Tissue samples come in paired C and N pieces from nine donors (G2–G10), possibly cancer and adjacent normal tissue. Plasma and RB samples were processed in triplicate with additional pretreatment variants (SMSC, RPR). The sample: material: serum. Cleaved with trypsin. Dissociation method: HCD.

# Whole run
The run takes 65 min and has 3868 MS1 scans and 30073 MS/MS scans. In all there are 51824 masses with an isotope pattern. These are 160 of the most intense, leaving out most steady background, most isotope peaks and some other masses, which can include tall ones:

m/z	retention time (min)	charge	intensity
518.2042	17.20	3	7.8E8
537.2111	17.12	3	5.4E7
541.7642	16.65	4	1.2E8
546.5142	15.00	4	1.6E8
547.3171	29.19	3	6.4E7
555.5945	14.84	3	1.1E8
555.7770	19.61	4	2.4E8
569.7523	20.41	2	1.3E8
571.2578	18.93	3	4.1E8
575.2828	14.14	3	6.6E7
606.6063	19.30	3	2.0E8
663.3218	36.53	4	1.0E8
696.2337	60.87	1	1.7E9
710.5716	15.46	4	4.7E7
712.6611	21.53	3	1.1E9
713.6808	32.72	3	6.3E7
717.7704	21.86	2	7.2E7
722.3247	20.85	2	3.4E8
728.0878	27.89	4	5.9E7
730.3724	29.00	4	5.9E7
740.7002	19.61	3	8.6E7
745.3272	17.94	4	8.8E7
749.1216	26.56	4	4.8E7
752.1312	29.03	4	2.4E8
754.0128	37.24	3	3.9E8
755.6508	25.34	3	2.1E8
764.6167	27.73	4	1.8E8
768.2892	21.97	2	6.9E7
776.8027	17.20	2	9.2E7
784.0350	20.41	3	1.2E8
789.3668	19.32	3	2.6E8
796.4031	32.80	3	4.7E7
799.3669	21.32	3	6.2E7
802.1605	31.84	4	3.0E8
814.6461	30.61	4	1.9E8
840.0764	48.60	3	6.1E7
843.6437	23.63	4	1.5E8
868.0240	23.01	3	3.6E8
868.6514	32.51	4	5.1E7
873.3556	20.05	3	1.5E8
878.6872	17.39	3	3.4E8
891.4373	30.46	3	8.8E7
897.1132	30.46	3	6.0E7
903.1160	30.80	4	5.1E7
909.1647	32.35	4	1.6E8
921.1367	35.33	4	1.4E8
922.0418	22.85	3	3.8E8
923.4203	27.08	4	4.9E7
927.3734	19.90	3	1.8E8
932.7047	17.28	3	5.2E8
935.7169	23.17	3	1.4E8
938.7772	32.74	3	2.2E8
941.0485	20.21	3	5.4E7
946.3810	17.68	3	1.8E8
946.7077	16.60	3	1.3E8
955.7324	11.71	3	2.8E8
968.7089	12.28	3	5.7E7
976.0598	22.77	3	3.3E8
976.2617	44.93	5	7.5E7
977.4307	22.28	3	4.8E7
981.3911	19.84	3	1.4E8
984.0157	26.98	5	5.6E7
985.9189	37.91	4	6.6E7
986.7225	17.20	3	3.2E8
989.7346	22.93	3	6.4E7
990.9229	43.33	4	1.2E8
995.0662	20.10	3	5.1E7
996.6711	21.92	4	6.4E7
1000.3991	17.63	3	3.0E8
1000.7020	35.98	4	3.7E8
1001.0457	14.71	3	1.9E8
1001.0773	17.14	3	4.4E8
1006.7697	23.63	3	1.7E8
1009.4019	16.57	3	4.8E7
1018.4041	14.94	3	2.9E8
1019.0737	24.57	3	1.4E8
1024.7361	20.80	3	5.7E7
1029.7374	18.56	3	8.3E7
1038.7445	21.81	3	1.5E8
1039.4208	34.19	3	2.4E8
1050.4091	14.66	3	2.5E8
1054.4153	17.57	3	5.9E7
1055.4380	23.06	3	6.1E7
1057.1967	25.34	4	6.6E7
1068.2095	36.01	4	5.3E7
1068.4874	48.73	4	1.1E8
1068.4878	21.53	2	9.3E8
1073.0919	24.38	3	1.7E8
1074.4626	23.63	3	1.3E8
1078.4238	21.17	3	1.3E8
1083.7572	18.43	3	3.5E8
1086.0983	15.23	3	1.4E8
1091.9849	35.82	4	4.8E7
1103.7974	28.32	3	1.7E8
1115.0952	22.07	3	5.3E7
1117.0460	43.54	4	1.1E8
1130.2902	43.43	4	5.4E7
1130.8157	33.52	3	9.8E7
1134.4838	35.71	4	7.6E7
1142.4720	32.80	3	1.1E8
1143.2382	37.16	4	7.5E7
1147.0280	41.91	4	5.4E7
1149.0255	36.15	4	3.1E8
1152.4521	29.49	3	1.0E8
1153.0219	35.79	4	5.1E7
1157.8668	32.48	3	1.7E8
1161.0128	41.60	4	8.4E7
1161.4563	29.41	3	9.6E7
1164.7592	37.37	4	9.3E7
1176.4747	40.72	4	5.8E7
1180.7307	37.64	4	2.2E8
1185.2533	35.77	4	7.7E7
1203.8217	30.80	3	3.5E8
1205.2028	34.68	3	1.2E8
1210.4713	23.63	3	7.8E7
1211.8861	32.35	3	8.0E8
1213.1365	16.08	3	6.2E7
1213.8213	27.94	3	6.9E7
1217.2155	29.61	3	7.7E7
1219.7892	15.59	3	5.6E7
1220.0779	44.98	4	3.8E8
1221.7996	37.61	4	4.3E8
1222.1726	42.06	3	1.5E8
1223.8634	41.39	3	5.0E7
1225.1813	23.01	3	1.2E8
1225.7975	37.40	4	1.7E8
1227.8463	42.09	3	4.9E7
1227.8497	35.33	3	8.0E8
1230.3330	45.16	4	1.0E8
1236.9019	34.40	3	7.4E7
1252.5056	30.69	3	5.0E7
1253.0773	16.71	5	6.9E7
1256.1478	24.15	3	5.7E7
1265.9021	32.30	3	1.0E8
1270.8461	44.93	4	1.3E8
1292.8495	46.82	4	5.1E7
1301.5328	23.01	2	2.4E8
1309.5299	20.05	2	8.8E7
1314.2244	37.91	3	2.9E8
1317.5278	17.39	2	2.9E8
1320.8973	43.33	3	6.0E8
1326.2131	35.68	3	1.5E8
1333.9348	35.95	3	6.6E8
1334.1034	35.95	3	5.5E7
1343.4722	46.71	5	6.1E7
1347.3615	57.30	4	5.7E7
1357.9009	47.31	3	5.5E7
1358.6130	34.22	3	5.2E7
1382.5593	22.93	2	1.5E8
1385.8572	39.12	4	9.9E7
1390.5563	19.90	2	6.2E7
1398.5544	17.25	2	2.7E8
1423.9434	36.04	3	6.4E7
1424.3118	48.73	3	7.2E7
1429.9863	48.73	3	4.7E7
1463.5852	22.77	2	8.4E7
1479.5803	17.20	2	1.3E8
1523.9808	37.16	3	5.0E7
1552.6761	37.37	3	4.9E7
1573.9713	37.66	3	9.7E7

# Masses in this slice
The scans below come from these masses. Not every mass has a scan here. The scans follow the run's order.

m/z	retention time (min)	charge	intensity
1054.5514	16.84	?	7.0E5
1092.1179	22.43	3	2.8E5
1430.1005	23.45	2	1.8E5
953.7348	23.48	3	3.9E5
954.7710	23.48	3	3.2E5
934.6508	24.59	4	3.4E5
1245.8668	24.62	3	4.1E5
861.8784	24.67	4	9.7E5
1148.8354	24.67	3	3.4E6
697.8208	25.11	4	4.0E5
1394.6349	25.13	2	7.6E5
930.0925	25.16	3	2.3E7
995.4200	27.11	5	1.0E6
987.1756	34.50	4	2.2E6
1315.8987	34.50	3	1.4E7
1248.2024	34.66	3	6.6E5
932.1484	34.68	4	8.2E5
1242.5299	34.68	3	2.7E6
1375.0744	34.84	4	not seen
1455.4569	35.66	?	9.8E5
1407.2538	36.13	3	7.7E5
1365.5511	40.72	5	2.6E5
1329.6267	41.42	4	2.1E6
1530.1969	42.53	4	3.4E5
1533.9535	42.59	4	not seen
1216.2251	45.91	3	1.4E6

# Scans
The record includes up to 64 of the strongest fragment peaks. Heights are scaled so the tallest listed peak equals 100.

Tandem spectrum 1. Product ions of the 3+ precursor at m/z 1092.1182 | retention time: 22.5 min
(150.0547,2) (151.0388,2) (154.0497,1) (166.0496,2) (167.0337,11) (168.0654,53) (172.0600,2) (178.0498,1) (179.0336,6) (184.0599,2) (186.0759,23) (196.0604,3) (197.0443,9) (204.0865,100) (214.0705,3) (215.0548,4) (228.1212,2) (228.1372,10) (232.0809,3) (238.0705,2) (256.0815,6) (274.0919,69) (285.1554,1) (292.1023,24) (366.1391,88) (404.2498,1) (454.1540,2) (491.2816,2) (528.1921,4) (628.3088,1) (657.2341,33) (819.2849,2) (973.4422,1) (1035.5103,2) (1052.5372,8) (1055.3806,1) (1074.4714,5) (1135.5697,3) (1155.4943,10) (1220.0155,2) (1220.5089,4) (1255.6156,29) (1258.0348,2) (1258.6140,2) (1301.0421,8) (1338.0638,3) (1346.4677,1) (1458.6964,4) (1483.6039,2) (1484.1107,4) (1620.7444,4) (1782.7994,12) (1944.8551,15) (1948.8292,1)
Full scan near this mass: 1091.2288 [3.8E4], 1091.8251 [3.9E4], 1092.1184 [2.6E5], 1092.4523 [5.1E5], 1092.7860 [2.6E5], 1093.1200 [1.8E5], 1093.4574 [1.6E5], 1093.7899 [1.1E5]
Labelled peaks: y4 404.2498, y5 491.2816, b3 285.1554, HexNAc-2H2O 168.0654, HexNAc-H2O 186.0759, HexNAc 204.0865, NeuAc-H2O 274.0919, NeuAc 292.1023, HexHexNAc 366.1391, Hex2HexNAc 528.1921, Y1++ 628.3088, HexHexNAcNeuAc 657.2341, Y0 1052.5372, Y1 1255.6156, Y2 1458.6964, Y3 1620.7444, Y4 1782.7994, Y5 1944.8551
Rank 1: GINYNSSVAK with an N-glycan of about 2222 Da, composition not settled 90%

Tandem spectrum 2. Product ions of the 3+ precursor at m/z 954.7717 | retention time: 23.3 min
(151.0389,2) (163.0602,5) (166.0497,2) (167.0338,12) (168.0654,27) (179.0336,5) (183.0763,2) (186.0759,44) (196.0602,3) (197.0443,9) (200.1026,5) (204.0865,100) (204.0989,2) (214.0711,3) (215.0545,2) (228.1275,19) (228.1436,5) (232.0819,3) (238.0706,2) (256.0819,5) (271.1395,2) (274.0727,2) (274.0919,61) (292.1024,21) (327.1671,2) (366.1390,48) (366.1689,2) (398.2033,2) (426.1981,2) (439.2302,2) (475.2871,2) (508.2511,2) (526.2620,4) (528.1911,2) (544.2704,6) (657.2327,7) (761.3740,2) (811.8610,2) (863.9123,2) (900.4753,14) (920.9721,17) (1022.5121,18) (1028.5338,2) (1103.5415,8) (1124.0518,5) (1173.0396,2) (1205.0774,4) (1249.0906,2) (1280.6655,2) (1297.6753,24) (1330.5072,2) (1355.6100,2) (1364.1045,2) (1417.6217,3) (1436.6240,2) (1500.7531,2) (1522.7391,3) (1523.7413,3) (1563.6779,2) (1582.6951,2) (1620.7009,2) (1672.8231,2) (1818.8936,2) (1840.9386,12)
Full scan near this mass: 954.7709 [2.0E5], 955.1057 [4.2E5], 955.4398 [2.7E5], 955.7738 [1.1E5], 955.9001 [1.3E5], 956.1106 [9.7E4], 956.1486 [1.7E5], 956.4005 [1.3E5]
Labelled peaks: no assignments
Rank 1: unknown

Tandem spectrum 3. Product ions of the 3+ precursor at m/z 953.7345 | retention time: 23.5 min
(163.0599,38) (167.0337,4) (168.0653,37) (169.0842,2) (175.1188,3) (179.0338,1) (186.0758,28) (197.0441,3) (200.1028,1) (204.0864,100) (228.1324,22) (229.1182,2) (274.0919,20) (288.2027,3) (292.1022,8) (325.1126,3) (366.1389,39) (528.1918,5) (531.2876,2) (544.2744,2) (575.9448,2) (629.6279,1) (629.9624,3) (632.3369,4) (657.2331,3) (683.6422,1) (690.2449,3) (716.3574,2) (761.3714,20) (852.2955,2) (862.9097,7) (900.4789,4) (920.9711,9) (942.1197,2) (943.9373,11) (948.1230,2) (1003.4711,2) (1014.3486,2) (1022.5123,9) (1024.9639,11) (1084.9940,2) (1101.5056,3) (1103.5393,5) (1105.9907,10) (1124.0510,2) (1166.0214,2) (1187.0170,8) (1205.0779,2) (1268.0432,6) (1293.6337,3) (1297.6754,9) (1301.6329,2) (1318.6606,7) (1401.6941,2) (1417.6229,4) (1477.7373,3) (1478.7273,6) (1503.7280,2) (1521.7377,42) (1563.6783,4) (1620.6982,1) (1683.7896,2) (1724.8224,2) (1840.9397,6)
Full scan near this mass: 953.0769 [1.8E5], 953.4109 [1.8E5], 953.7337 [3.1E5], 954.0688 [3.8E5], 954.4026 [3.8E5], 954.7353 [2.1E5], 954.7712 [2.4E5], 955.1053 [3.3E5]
Labelled peaks: y1 175.1188, y2 288.2027, y4 531.2876, y5 632.3369, b2 229.1182, HexNAc-2H2O 168.0653, HexNAc-H2O 186.0758, HexNAc 204.0864, HexHexNAc 366.1389, Hex2HexNAc 528.1918, Y3+++ 629.6279, Y4+++ 683.6422, Y1++ 761.3714, Y2++ 862.9097, Y3++ 943.9373, Y4++ 1024.9639, Y5++ 1105.9907, Y0 1318.6606, Y1 1521.7377, Y2 1724.8224, Y3+++ M+1 629.9624
Rank 1: IDSTGNVTNELR with an N-glycan of about 1541 Da, composition not settled 90%

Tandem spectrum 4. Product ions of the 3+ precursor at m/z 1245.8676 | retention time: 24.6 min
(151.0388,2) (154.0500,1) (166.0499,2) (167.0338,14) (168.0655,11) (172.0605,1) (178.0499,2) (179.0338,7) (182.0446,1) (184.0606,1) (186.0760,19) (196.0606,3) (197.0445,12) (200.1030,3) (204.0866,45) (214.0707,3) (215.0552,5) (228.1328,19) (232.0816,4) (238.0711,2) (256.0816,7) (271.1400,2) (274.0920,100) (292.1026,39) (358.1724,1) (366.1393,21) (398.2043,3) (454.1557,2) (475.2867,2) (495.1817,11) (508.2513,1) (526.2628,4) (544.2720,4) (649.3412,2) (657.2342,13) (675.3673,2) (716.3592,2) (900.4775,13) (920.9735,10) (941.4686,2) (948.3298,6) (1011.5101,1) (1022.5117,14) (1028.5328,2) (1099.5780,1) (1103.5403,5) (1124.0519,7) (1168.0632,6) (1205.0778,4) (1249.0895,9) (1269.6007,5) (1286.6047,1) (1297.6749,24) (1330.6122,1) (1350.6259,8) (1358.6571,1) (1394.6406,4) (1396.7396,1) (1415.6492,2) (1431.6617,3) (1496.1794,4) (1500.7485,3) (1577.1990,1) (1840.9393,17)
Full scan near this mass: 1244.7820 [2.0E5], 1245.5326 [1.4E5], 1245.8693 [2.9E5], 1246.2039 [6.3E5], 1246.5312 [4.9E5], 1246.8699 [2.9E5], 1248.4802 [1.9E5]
Labelled peaks: y5 475.2867, y7 675.3673, y9 900.4775, y10 1028.5328, y11 1099.5780, y13 1297.6749, y13++ 649.3412, y14 1396.7396, b2 200.1030, b3 271.1400, b4 358.1724, b6 544.2720, b10 941.4686, y10-NH3 1011.5101, b6-H2O 526.2628, HexNAc-2H2O 168.0655, HexNAc-H2O 186.0760, HexNAc 204.0866, NeuAc-H2O 274.0920, NeuAc 292.1026, HexHexNAc 366.1393, HexHexNAcNeuAc 657.2342, Y0++ 920.9735, Y1++ 1022.5117, Y0 1840.9393, int PTAQ 398.2043
Rank 1: AQASSVPTAQPQAEGSLAK plus O-linked sugar of composition HexNAc2Hex2NeuAc4 (+1894.646 Da), site not determined 90%

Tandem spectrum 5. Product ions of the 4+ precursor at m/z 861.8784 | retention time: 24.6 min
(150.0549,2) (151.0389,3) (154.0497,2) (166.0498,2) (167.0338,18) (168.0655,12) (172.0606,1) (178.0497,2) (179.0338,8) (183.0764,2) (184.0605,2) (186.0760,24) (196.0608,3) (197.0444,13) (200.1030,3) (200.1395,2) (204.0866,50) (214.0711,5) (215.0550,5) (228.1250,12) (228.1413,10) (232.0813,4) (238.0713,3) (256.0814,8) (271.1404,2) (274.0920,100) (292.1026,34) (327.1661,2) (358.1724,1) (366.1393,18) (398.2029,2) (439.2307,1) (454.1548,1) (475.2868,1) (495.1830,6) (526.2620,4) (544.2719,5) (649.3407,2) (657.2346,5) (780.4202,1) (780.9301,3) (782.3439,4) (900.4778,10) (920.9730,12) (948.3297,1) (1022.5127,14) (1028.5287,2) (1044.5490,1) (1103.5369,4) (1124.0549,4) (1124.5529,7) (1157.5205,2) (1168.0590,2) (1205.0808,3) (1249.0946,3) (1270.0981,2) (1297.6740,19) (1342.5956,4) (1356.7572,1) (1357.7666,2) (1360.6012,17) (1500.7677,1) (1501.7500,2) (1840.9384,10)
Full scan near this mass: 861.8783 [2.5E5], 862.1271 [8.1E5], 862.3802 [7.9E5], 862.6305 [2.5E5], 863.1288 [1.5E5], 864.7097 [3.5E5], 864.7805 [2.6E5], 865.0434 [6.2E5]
Labelled peaks: no assignments
Rank 1: no confident match

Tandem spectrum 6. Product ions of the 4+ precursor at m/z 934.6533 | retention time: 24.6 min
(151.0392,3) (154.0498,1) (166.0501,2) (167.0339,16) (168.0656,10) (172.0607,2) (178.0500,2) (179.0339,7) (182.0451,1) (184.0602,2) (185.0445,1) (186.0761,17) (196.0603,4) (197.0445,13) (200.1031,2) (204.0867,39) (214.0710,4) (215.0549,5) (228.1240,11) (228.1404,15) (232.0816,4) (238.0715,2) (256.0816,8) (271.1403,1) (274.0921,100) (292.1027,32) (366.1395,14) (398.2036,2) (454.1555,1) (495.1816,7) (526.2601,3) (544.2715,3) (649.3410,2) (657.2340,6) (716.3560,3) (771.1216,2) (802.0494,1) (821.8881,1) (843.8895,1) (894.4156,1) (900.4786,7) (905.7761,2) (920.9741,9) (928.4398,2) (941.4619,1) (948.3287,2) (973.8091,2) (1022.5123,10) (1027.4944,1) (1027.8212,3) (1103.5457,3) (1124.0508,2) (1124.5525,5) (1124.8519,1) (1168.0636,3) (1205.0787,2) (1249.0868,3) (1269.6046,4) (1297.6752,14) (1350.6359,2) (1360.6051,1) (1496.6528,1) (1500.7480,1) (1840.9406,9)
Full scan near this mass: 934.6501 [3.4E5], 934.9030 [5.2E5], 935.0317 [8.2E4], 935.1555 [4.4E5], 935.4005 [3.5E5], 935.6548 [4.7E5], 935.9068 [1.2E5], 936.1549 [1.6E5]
Labelled peaks: no assignments
Rank 1: no confident match

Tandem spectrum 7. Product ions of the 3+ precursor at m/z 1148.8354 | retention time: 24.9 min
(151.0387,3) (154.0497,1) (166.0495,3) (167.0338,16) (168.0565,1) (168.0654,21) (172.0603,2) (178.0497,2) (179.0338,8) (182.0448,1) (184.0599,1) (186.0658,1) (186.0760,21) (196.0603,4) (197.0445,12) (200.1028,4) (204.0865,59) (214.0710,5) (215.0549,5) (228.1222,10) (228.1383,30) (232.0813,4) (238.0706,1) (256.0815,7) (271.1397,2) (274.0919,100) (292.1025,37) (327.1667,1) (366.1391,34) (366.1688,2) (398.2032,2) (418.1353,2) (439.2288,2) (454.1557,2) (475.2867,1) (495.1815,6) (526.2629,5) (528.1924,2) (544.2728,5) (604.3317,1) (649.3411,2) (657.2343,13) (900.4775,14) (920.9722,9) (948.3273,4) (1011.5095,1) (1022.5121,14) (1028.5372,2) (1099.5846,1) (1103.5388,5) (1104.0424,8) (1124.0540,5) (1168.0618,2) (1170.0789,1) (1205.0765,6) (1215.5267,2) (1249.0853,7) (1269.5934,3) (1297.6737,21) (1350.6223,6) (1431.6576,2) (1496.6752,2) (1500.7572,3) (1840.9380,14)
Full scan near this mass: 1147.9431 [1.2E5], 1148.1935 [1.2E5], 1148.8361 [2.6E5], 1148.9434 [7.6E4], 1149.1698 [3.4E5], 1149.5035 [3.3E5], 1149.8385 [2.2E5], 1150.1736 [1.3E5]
Labelled peaks: y5 475.2867, y6 604.3317, y9 900.4775, y10 1028.5372, y13 1297.6737, y13++ 649.3411, b2 200.1028, b3 271.1397, b6 544.2728, y10-NH3 1011.5095, b6-H2O 526.2629, HexNAc-2H2O 168.0654, HexNAc-H2O 186.0760, HexNAc 204.0865, NeuAc-H2O 274.0919, NeuAc 292.1025, HexHexNAc 366.1391, Hex2HexNAc 528.1924, HexHexNAcNeuAc 657.2343, Y0++ 920.9722, Y1++ 1022.5121, Y0 1840.9380, int PTAQ 398.2032
Rank 1: AQASSVPTAQPQAEGSLAK and O-linked sugar of composition HexNAc2Hex2NeuAc3 (+1603.551 Da), position not fixed by the fragments 90%

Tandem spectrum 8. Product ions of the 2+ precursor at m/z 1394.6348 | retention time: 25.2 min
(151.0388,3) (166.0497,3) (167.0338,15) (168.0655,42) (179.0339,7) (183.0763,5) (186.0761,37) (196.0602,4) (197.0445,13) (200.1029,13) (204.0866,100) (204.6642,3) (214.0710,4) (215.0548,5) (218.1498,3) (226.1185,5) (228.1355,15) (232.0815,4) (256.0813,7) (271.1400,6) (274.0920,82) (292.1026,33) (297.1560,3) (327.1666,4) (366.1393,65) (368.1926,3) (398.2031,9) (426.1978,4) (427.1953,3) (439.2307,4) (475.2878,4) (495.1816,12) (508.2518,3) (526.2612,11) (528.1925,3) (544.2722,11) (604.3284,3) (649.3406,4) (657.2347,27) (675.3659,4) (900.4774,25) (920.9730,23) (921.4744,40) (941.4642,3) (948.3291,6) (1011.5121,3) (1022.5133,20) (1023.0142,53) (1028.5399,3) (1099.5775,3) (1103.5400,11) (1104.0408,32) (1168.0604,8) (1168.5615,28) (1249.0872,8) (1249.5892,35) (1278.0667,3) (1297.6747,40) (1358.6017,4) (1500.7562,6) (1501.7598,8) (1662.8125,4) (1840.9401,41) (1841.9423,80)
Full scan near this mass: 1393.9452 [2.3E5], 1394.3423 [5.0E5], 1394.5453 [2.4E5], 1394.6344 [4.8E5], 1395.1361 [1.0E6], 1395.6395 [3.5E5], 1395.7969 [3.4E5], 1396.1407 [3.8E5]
Labelled peaks: y2 218.1498, y5 475.2878, y6 604.3284, y7 675.3659, y9 900.4774, y10 1028.5399, y11 1099.5775, y13 1297.6747, y13++ 649.3406, b2 200.1029, b3 271.1400, b6 544.2722, b10 941.4642, y10-NH3 1011.5121, b2-NH3 183.0763, b5-H2O 427.1953, b6-H2O 526.2612, HexNAc-2H2O 168.0655, HexNAc-H2O 186.0761, HexNAc 204.0866, NeuAc-H2O 274.0920, NeuAc 292.1026, HexHexNAc 366.1393, HexHexNAcNeuAc 657.2347, Y0++ 920.9730, Y1++ 1022.5133, Y0 1840.9401, int QP 226.1185, int AQP 297.1560, int PTAQ 398.2031, int PQAE 426.1978, Y0++ M+1 921.4744, Y0 M+1 1841.9423
Rank 1: AQASSVPTAQPQAEGSLAK plus O-linked sugar of composition HexNAc1Hex1NeuAc2 (+947.323 Da), site not determined 90%

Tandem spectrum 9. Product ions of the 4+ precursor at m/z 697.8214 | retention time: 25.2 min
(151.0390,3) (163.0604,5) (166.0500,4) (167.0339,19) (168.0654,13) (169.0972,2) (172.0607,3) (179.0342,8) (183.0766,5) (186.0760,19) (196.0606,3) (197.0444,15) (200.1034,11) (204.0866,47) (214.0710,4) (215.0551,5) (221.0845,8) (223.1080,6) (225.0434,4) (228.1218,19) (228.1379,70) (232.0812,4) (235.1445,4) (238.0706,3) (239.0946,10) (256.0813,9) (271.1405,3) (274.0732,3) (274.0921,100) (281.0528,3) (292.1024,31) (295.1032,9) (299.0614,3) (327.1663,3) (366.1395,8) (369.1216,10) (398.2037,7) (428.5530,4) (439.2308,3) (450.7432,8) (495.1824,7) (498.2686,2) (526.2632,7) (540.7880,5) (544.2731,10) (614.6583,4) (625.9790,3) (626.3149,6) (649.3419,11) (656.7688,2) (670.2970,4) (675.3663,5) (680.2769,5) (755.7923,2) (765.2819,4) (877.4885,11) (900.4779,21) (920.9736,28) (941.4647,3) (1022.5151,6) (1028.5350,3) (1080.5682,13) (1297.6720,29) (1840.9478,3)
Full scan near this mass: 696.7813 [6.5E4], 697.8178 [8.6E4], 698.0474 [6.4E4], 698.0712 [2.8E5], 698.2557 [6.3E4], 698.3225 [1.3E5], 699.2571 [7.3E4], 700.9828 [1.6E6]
Labelled peaks: no assignments
Rank 1: unassigned

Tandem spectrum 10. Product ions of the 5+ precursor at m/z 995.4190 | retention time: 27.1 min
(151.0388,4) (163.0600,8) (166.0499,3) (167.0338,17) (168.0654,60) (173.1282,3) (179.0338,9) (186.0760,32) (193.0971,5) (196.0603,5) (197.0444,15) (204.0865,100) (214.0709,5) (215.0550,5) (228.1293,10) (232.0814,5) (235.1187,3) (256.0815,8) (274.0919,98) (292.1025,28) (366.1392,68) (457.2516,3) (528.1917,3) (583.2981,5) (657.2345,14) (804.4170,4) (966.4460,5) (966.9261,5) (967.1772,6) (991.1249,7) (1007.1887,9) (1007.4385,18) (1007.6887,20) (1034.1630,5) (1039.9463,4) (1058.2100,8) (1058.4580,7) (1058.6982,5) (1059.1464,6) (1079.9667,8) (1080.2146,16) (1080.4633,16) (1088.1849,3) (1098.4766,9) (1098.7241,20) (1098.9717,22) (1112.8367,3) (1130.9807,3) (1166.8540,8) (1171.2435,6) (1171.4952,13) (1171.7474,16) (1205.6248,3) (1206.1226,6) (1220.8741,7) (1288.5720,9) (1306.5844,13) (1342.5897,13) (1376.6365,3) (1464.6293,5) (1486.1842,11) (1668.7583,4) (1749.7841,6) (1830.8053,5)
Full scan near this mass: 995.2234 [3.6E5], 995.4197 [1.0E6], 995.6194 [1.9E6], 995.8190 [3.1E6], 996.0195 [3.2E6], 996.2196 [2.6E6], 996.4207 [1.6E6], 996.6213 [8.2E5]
Labelled peaks: no assignments
Rank 1: unidentified

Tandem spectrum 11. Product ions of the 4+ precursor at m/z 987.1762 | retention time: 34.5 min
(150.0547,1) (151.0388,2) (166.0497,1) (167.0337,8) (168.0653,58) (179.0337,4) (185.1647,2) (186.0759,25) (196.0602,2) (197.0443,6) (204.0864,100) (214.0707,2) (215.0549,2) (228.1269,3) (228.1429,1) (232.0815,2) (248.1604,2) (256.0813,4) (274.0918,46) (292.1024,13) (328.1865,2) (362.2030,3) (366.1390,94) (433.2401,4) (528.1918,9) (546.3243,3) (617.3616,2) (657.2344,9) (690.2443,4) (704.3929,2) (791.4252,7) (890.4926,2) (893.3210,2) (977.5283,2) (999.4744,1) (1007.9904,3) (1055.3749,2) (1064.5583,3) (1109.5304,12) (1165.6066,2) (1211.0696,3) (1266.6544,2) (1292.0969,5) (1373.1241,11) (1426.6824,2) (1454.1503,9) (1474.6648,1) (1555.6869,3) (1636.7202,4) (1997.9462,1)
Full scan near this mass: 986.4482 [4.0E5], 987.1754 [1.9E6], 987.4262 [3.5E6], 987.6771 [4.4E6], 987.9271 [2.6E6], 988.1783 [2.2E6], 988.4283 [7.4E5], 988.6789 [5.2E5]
Labelled peaks: y2 248.1604, y3 362.2030, y4 433.2401, y5 546.3243, y6 617.3616, y7 704.3929, y8 791.4252, y9 890.4926, y10 977.5283, y11 1064.5583, y12 1165.6066, y13 1266.6544, y14 1426.6824, b3 328.1865, a2 185.1647, HexNAc-2H2O 168.0653, HexNAc-H2O 186.0759, HexNAc 204.0864, HexHexNAc 366.1390, Hex2HexNAc 528.1918, Y0++ 1007.9904, Y1++ 1109.5304, Y2++ 1211.0696, Y3++ 1292.0969, Y4++ 1373.1241, Y5++ 1454.1503
Rank 1: VIDFNC(+57.02)TTSSVSSALANTK plus an N-glycan near 1931 Da; its composition is open 90%

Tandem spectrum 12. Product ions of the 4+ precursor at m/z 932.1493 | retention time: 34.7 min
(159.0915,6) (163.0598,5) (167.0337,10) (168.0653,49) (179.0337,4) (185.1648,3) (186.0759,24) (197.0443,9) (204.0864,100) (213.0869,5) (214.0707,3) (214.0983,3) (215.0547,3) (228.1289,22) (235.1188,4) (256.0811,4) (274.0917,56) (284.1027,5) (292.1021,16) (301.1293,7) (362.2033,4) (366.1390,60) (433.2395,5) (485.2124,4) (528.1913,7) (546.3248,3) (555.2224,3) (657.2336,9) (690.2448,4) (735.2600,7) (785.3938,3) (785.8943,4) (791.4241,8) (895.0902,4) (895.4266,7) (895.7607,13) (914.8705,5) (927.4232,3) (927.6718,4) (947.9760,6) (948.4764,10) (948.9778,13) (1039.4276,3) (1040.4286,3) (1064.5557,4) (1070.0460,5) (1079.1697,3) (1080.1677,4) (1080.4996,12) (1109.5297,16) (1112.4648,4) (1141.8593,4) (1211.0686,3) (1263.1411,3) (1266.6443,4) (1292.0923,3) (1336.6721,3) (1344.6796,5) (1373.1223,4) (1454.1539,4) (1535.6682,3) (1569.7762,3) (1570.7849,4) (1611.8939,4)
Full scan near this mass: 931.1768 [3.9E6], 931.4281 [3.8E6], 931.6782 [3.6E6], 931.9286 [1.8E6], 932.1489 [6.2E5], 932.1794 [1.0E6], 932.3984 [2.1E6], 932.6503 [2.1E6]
Labelled peaks: y3 362.2033, y4 433.2395, y5 546.3248, y8 791.4241, y11 1064.5557, y13 1266.6443, a2 185.1648, HexNAc-2H2O 168.0653, HexNAc-H2O 186.0759, HexNAc 204.0864, NeuAc-H2O 274.0917, NeuAc 292.1021, HexHexNAc 366.1390, Hex2HexNAc 528.1913, HexHexNAcNeuAc 657.2336, Y1++ 1109.5297, Y2++ 1211.0686, Y3++ 1292.0923, Y4++ 1373.1223, Y5++ 1454.1539
Rank 1: VIDFN(+1710.60)C(+57.02)TTSSVSSALANTK 90%

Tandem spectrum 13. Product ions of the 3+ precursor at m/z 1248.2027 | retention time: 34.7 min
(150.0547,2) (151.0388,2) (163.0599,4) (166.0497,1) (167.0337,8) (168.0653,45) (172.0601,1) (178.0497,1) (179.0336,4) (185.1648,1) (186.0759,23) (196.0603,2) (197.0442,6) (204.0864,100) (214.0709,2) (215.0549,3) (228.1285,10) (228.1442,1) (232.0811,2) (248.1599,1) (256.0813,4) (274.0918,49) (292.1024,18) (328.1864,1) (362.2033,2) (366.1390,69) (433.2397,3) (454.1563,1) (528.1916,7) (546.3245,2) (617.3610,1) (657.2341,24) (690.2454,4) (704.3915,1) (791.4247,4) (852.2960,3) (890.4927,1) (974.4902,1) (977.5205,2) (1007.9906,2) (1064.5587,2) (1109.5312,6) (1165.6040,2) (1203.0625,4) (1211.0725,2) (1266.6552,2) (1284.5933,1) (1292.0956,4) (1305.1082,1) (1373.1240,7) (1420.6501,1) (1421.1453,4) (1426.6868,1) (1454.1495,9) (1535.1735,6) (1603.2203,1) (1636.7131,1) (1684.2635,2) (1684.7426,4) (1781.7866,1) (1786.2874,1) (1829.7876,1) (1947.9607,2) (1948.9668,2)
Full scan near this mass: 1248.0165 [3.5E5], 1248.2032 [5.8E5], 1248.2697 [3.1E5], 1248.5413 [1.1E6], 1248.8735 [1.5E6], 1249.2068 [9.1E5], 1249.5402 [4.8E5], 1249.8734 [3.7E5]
Labelled peaks: y2 248.1599, y3 362.2033, y4 433.2397, y5 546.3245, y6 617.3610, y7 704.3915, y8 791.4247, y9 890.4927, y10 977.5205, y11 1064.5587, y12 1165.6040, y13 1266.6552, y14 1426.6868, b3 328.1864, a2 185.1648, HexNAc-2H2O 168.0653, HexNAc-H2O 186.0759, HexNAc 204.0864, HexHexNAc 366.1390, Hex2HexNAc 528.1916, Y0++ 1007.9906, Y1++ 1109.5312, Y2++ 1211.0725, Y3++ 1292.0956, Y4++ 1373.1240, Y5++ 1454.1495
Rank 1: VIDFNC(+57.02)TTSSVSSALANTK plus an N-glycan near 1728 Da; its composition is open 90%

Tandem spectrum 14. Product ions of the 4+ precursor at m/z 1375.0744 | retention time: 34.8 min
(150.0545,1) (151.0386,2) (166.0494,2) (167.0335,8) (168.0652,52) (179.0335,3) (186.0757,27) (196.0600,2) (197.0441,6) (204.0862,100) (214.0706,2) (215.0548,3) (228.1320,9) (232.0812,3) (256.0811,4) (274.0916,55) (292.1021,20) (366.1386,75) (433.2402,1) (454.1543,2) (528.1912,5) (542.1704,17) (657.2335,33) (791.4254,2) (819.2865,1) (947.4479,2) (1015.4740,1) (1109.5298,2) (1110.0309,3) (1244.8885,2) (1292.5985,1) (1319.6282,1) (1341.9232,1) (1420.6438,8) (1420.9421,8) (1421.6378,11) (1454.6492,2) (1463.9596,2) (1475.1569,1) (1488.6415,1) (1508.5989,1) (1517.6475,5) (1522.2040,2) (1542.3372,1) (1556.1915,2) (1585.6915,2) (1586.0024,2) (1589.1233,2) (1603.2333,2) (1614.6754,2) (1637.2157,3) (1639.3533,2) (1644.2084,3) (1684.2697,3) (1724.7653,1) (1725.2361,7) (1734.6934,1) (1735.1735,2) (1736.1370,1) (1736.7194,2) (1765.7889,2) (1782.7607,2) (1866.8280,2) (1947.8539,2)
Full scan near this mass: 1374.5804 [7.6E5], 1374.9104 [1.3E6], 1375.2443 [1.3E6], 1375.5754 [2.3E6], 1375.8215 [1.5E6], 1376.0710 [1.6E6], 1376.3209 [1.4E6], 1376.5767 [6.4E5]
Labelled peaks: no assignments
Rank 1: none found

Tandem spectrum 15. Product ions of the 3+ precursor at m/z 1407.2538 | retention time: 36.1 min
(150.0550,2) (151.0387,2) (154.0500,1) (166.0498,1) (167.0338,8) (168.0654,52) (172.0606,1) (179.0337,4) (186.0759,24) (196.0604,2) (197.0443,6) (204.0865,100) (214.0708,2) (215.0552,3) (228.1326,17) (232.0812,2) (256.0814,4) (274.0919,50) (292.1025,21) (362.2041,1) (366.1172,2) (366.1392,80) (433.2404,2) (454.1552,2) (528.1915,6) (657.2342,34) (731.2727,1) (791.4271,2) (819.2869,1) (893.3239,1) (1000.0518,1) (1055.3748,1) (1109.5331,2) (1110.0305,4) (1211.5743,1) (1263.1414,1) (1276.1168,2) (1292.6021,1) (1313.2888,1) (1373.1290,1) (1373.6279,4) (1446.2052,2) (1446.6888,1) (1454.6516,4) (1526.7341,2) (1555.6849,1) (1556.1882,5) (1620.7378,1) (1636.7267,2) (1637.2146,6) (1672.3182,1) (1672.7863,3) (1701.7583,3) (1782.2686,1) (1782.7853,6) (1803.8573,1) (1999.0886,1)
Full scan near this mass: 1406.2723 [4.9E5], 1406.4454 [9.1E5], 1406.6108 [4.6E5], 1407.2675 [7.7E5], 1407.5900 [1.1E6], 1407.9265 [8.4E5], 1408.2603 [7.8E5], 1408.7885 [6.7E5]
Labelled peaks: no assignments
Rank 1: unidentified

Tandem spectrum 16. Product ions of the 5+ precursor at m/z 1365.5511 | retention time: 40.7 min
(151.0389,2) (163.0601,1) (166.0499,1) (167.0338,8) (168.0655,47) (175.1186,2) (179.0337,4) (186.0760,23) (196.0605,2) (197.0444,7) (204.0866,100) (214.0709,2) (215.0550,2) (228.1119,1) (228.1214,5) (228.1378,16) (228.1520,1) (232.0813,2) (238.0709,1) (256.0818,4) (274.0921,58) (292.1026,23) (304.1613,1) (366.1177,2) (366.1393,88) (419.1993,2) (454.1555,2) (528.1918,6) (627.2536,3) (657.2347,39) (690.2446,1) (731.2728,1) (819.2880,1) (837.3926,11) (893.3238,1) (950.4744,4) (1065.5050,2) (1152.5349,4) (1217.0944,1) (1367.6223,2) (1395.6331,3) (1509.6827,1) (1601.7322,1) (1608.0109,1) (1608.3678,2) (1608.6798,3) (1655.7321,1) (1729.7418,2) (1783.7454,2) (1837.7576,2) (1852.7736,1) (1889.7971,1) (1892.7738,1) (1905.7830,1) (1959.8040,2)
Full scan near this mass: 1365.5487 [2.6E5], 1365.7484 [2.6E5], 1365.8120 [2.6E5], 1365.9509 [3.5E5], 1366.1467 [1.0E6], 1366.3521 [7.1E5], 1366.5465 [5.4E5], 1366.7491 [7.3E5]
Labelled peaks: y1 175.1186, y2 304.1613, y4 627.2536, y6 837.3926, y6++ 419.1993, y7 950.4744, y8 1065.5050, y9 1152.5349, y11 1395.6331, y12 1509.6827, y15 1889.7971, y33++ 1892.7738, b2 228.1378, y13-NH3 1655.7321, HexNAc-2H2O 168.0655, HexNAc-H2O 186.0760, HexNAc 204.0866, NeuAc-H2O 274.0921, NeuAc 292.1026, HexHexNAc 366.1393, Hex2HexNAc 528.1918, HexHexNAcNeuAc 657.2347, Y1+++ 1608.0109, Y4+++ 1783.7454, Y5+++ 1837.7576
Rank 1: LN(+2204.77)DTLDYEC(+57.02)HDGYESNTGSTTGSIVC(+57.02)GYNGWSDLPIC(+57.02)YER 90%

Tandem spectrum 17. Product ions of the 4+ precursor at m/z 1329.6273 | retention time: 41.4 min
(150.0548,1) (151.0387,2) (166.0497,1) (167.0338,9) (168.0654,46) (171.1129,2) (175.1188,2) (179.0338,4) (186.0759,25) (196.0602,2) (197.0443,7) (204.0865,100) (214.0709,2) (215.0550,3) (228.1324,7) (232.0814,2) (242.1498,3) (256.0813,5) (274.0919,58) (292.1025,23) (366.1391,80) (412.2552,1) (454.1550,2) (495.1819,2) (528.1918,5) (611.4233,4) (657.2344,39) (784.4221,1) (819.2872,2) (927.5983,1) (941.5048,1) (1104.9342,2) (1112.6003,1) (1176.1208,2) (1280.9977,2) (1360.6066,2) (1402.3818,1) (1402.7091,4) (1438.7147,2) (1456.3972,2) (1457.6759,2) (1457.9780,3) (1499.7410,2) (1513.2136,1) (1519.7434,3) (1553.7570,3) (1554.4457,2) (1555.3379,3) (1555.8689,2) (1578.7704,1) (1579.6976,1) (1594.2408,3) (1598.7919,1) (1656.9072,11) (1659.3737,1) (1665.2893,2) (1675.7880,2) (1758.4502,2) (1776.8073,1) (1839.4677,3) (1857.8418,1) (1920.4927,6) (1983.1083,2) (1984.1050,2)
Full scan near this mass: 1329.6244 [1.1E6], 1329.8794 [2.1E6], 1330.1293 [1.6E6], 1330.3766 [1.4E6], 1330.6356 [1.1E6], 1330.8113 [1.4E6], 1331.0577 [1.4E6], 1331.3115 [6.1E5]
Labelled peaks: no assignments
Rank 1: unknown

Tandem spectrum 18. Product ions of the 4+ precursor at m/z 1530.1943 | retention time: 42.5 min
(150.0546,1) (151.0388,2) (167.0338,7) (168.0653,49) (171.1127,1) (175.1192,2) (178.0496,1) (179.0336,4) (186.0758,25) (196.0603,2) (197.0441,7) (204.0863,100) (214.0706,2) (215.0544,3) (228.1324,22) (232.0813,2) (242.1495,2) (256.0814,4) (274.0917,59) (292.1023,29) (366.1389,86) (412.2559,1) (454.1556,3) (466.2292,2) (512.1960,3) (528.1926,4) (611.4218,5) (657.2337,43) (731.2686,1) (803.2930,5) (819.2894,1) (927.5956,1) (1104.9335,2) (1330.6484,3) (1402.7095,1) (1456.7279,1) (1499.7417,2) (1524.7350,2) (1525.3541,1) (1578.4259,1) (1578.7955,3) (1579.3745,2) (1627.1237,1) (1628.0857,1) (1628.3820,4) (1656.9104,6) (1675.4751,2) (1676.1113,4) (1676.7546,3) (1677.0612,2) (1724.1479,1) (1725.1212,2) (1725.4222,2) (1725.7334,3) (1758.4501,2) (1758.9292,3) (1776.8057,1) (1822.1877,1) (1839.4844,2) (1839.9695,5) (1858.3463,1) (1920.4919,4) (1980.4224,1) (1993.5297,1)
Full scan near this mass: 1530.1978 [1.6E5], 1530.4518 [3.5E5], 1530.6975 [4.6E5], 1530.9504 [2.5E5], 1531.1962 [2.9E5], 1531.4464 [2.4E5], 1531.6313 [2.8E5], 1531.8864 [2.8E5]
Labelled peaks: no assignments
Rank 1: not identified

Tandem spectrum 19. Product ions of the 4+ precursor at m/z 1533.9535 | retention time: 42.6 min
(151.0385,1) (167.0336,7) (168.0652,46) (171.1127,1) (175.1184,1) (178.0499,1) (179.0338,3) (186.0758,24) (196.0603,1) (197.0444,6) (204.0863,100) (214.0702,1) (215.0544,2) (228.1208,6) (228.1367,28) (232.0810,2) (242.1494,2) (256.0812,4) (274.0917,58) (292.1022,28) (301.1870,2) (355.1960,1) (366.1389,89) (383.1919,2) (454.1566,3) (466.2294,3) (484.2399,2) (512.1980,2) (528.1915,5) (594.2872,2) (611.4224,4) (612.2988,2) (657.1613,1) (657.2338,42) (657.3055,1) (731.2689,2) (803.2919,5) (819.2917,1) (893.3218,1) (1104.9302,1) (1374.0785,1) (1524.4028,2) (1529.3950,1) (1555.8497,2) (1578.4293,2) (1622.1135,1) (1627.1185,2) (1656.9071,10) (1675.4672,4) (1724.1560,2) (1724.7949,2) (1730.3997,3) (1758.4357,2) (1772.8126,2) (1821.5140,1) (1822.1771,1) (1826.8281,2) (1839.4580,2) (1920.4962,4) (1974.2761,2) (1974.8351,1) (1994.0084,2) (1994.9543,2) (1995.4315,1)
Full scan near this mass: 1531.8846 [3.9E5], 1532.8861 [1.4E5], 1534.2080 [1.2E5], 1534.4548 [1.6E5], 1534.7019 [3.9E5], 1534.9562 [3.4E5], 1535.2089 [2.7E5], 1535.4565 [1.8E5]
Labelled peaks: no assignments
Rank 1: no confident match

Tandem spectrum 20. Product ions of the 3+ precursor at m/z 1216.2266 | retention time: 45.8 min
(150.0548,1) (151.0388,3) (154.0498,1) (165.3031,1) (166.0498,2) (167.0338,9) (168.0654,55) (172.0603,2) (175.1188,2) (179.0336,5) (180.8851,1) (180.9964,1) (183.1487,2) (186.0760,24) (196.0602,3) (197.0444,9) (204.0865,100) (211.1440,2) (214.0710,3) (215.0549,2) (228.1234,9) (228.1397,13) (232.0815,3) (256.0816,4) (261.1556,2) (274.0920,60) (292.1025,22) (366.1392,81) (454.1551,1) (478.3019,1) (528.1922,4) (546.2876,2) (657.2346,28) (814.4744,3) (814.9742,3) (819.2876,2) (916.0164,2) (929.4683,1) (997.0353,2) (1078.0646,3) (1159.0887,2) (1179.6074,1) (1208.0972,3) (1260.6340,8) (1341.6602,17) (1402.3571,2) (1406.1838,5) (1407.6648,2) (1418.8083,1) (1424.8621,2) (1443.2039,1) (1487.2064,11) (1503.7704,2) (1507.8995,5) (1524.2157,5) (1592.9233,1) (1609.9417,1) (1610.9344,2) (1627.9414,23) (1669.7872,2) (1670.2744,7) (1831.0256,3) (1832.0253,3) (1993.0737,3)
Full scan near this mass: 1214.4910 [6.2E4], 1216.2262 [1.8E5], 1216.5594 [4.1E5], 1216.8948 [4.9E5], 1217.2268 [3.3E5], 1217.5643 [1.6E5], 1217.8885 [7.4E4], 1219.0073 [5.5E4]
Labelled peaks: y1 175.1188, b2 211.1440, b5 478.3019, a2 183.1487, HexNAc-2H2O 168.0654, HexNAc-H2O 186.0760, HexNAc 204.0865, NeuAc-H2O 274.0920, NeuAc 292.1025, HexHexNAc 366.1392, Hex2HexNAc 528.1922, HexHexNAcNeuAc 657.2346, Y1++ 814.4744, Y2++ 916.0164, Y3++ 997.0353, Y4++ 1078.0646, Y5++ 1159.0887, Y0 1424.8621, Y1 1627.9414, Y2 1831.0256, Y3 1993.0737, Y1++ M+1 814.9742, Y2 M+1 1832.0253
Rank 1: LPPGLLANFTLLR, glycosylated (about 2222 Da of glycan, composition uncertain) 90%

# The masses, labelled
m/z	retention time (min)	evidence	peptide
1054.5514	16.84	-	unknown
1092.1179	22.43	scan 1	GINYNSSVAK plus an N-glycan near 2222 Da; its composition is open
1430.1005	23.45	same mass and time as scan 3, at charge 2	IDSTGNVTNELR plus an N-glycan near 1541 Da; its composition is open
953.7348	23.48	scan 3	IDSTGNVTNELR plus an N-glycan near 1541 Da; its composition is open
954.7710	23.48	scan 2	unknown
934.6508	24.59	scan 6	unknown
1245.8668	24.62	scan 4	AQASSVPTAQPQAEGSLAK with O-linked sugar of composition HexNAc2Hex2NeuAc4 (+1894.646 Da) (unlocalised)
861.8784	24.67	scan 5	unknown
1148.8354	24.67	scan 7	AQASSVPTAQPQAEGSLAK with O-linked sugar of composition HexNAc2Hex2NeuAc3 (+1603.551 Da); the site is not settled
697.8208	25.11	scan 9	unknown
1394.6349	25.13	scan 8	AQASSVPTAQPQAEGSLAK, carrying O-linked sugar of composition HexNAc1Hex1NeuAc2 (+947.323 Da) at an undetermined site
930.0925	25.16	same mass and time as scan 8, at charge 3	AQASSVPTAQPQAEGSLAK + O-linked sugar of composition HexNAc1Hex1NeuAc2 (+947.323 Da) (site open)
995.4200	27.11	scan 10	unknown
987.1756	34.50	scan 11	VIDFNC(+57.02)TTSSVSSALANTK with an N-glycan of about 1931 Da, composition not settled
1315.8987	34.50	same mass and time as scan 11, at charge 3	VIDFNC(+57.02)TTSSVSSALANTK plus an N-glycan near 1931 Da; its composition is open
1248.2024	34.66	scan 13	VIDFNC(+57.02)TTSSVSSALANTK carrying about 1728 Da of N-glycan of unsettled composition
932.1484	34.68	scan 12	VIDFN(+1710.60)C(+57.02)TTSSVSSALANTK
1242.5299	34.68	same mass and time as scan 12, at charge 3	VIDFN(+1710.60)C(+57.02)TTSSVSSALANTK
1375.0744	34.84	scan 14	unknown
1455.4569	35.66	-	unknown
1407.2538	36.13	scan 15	unknown
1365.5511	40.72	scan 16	LN(+2204.77)DTLDYEC(+57.02)HDGYESNTGSTTGSIVC(+57.02)GYNGWSDLPIC(+57.02)YER
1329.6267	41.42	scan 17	unknown
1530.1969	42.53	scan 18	unknown
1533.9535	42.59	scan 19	unknown
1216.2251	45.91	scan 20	LPPGLLANFTLLR with an N-glycan of about 2222 Da, composition not settled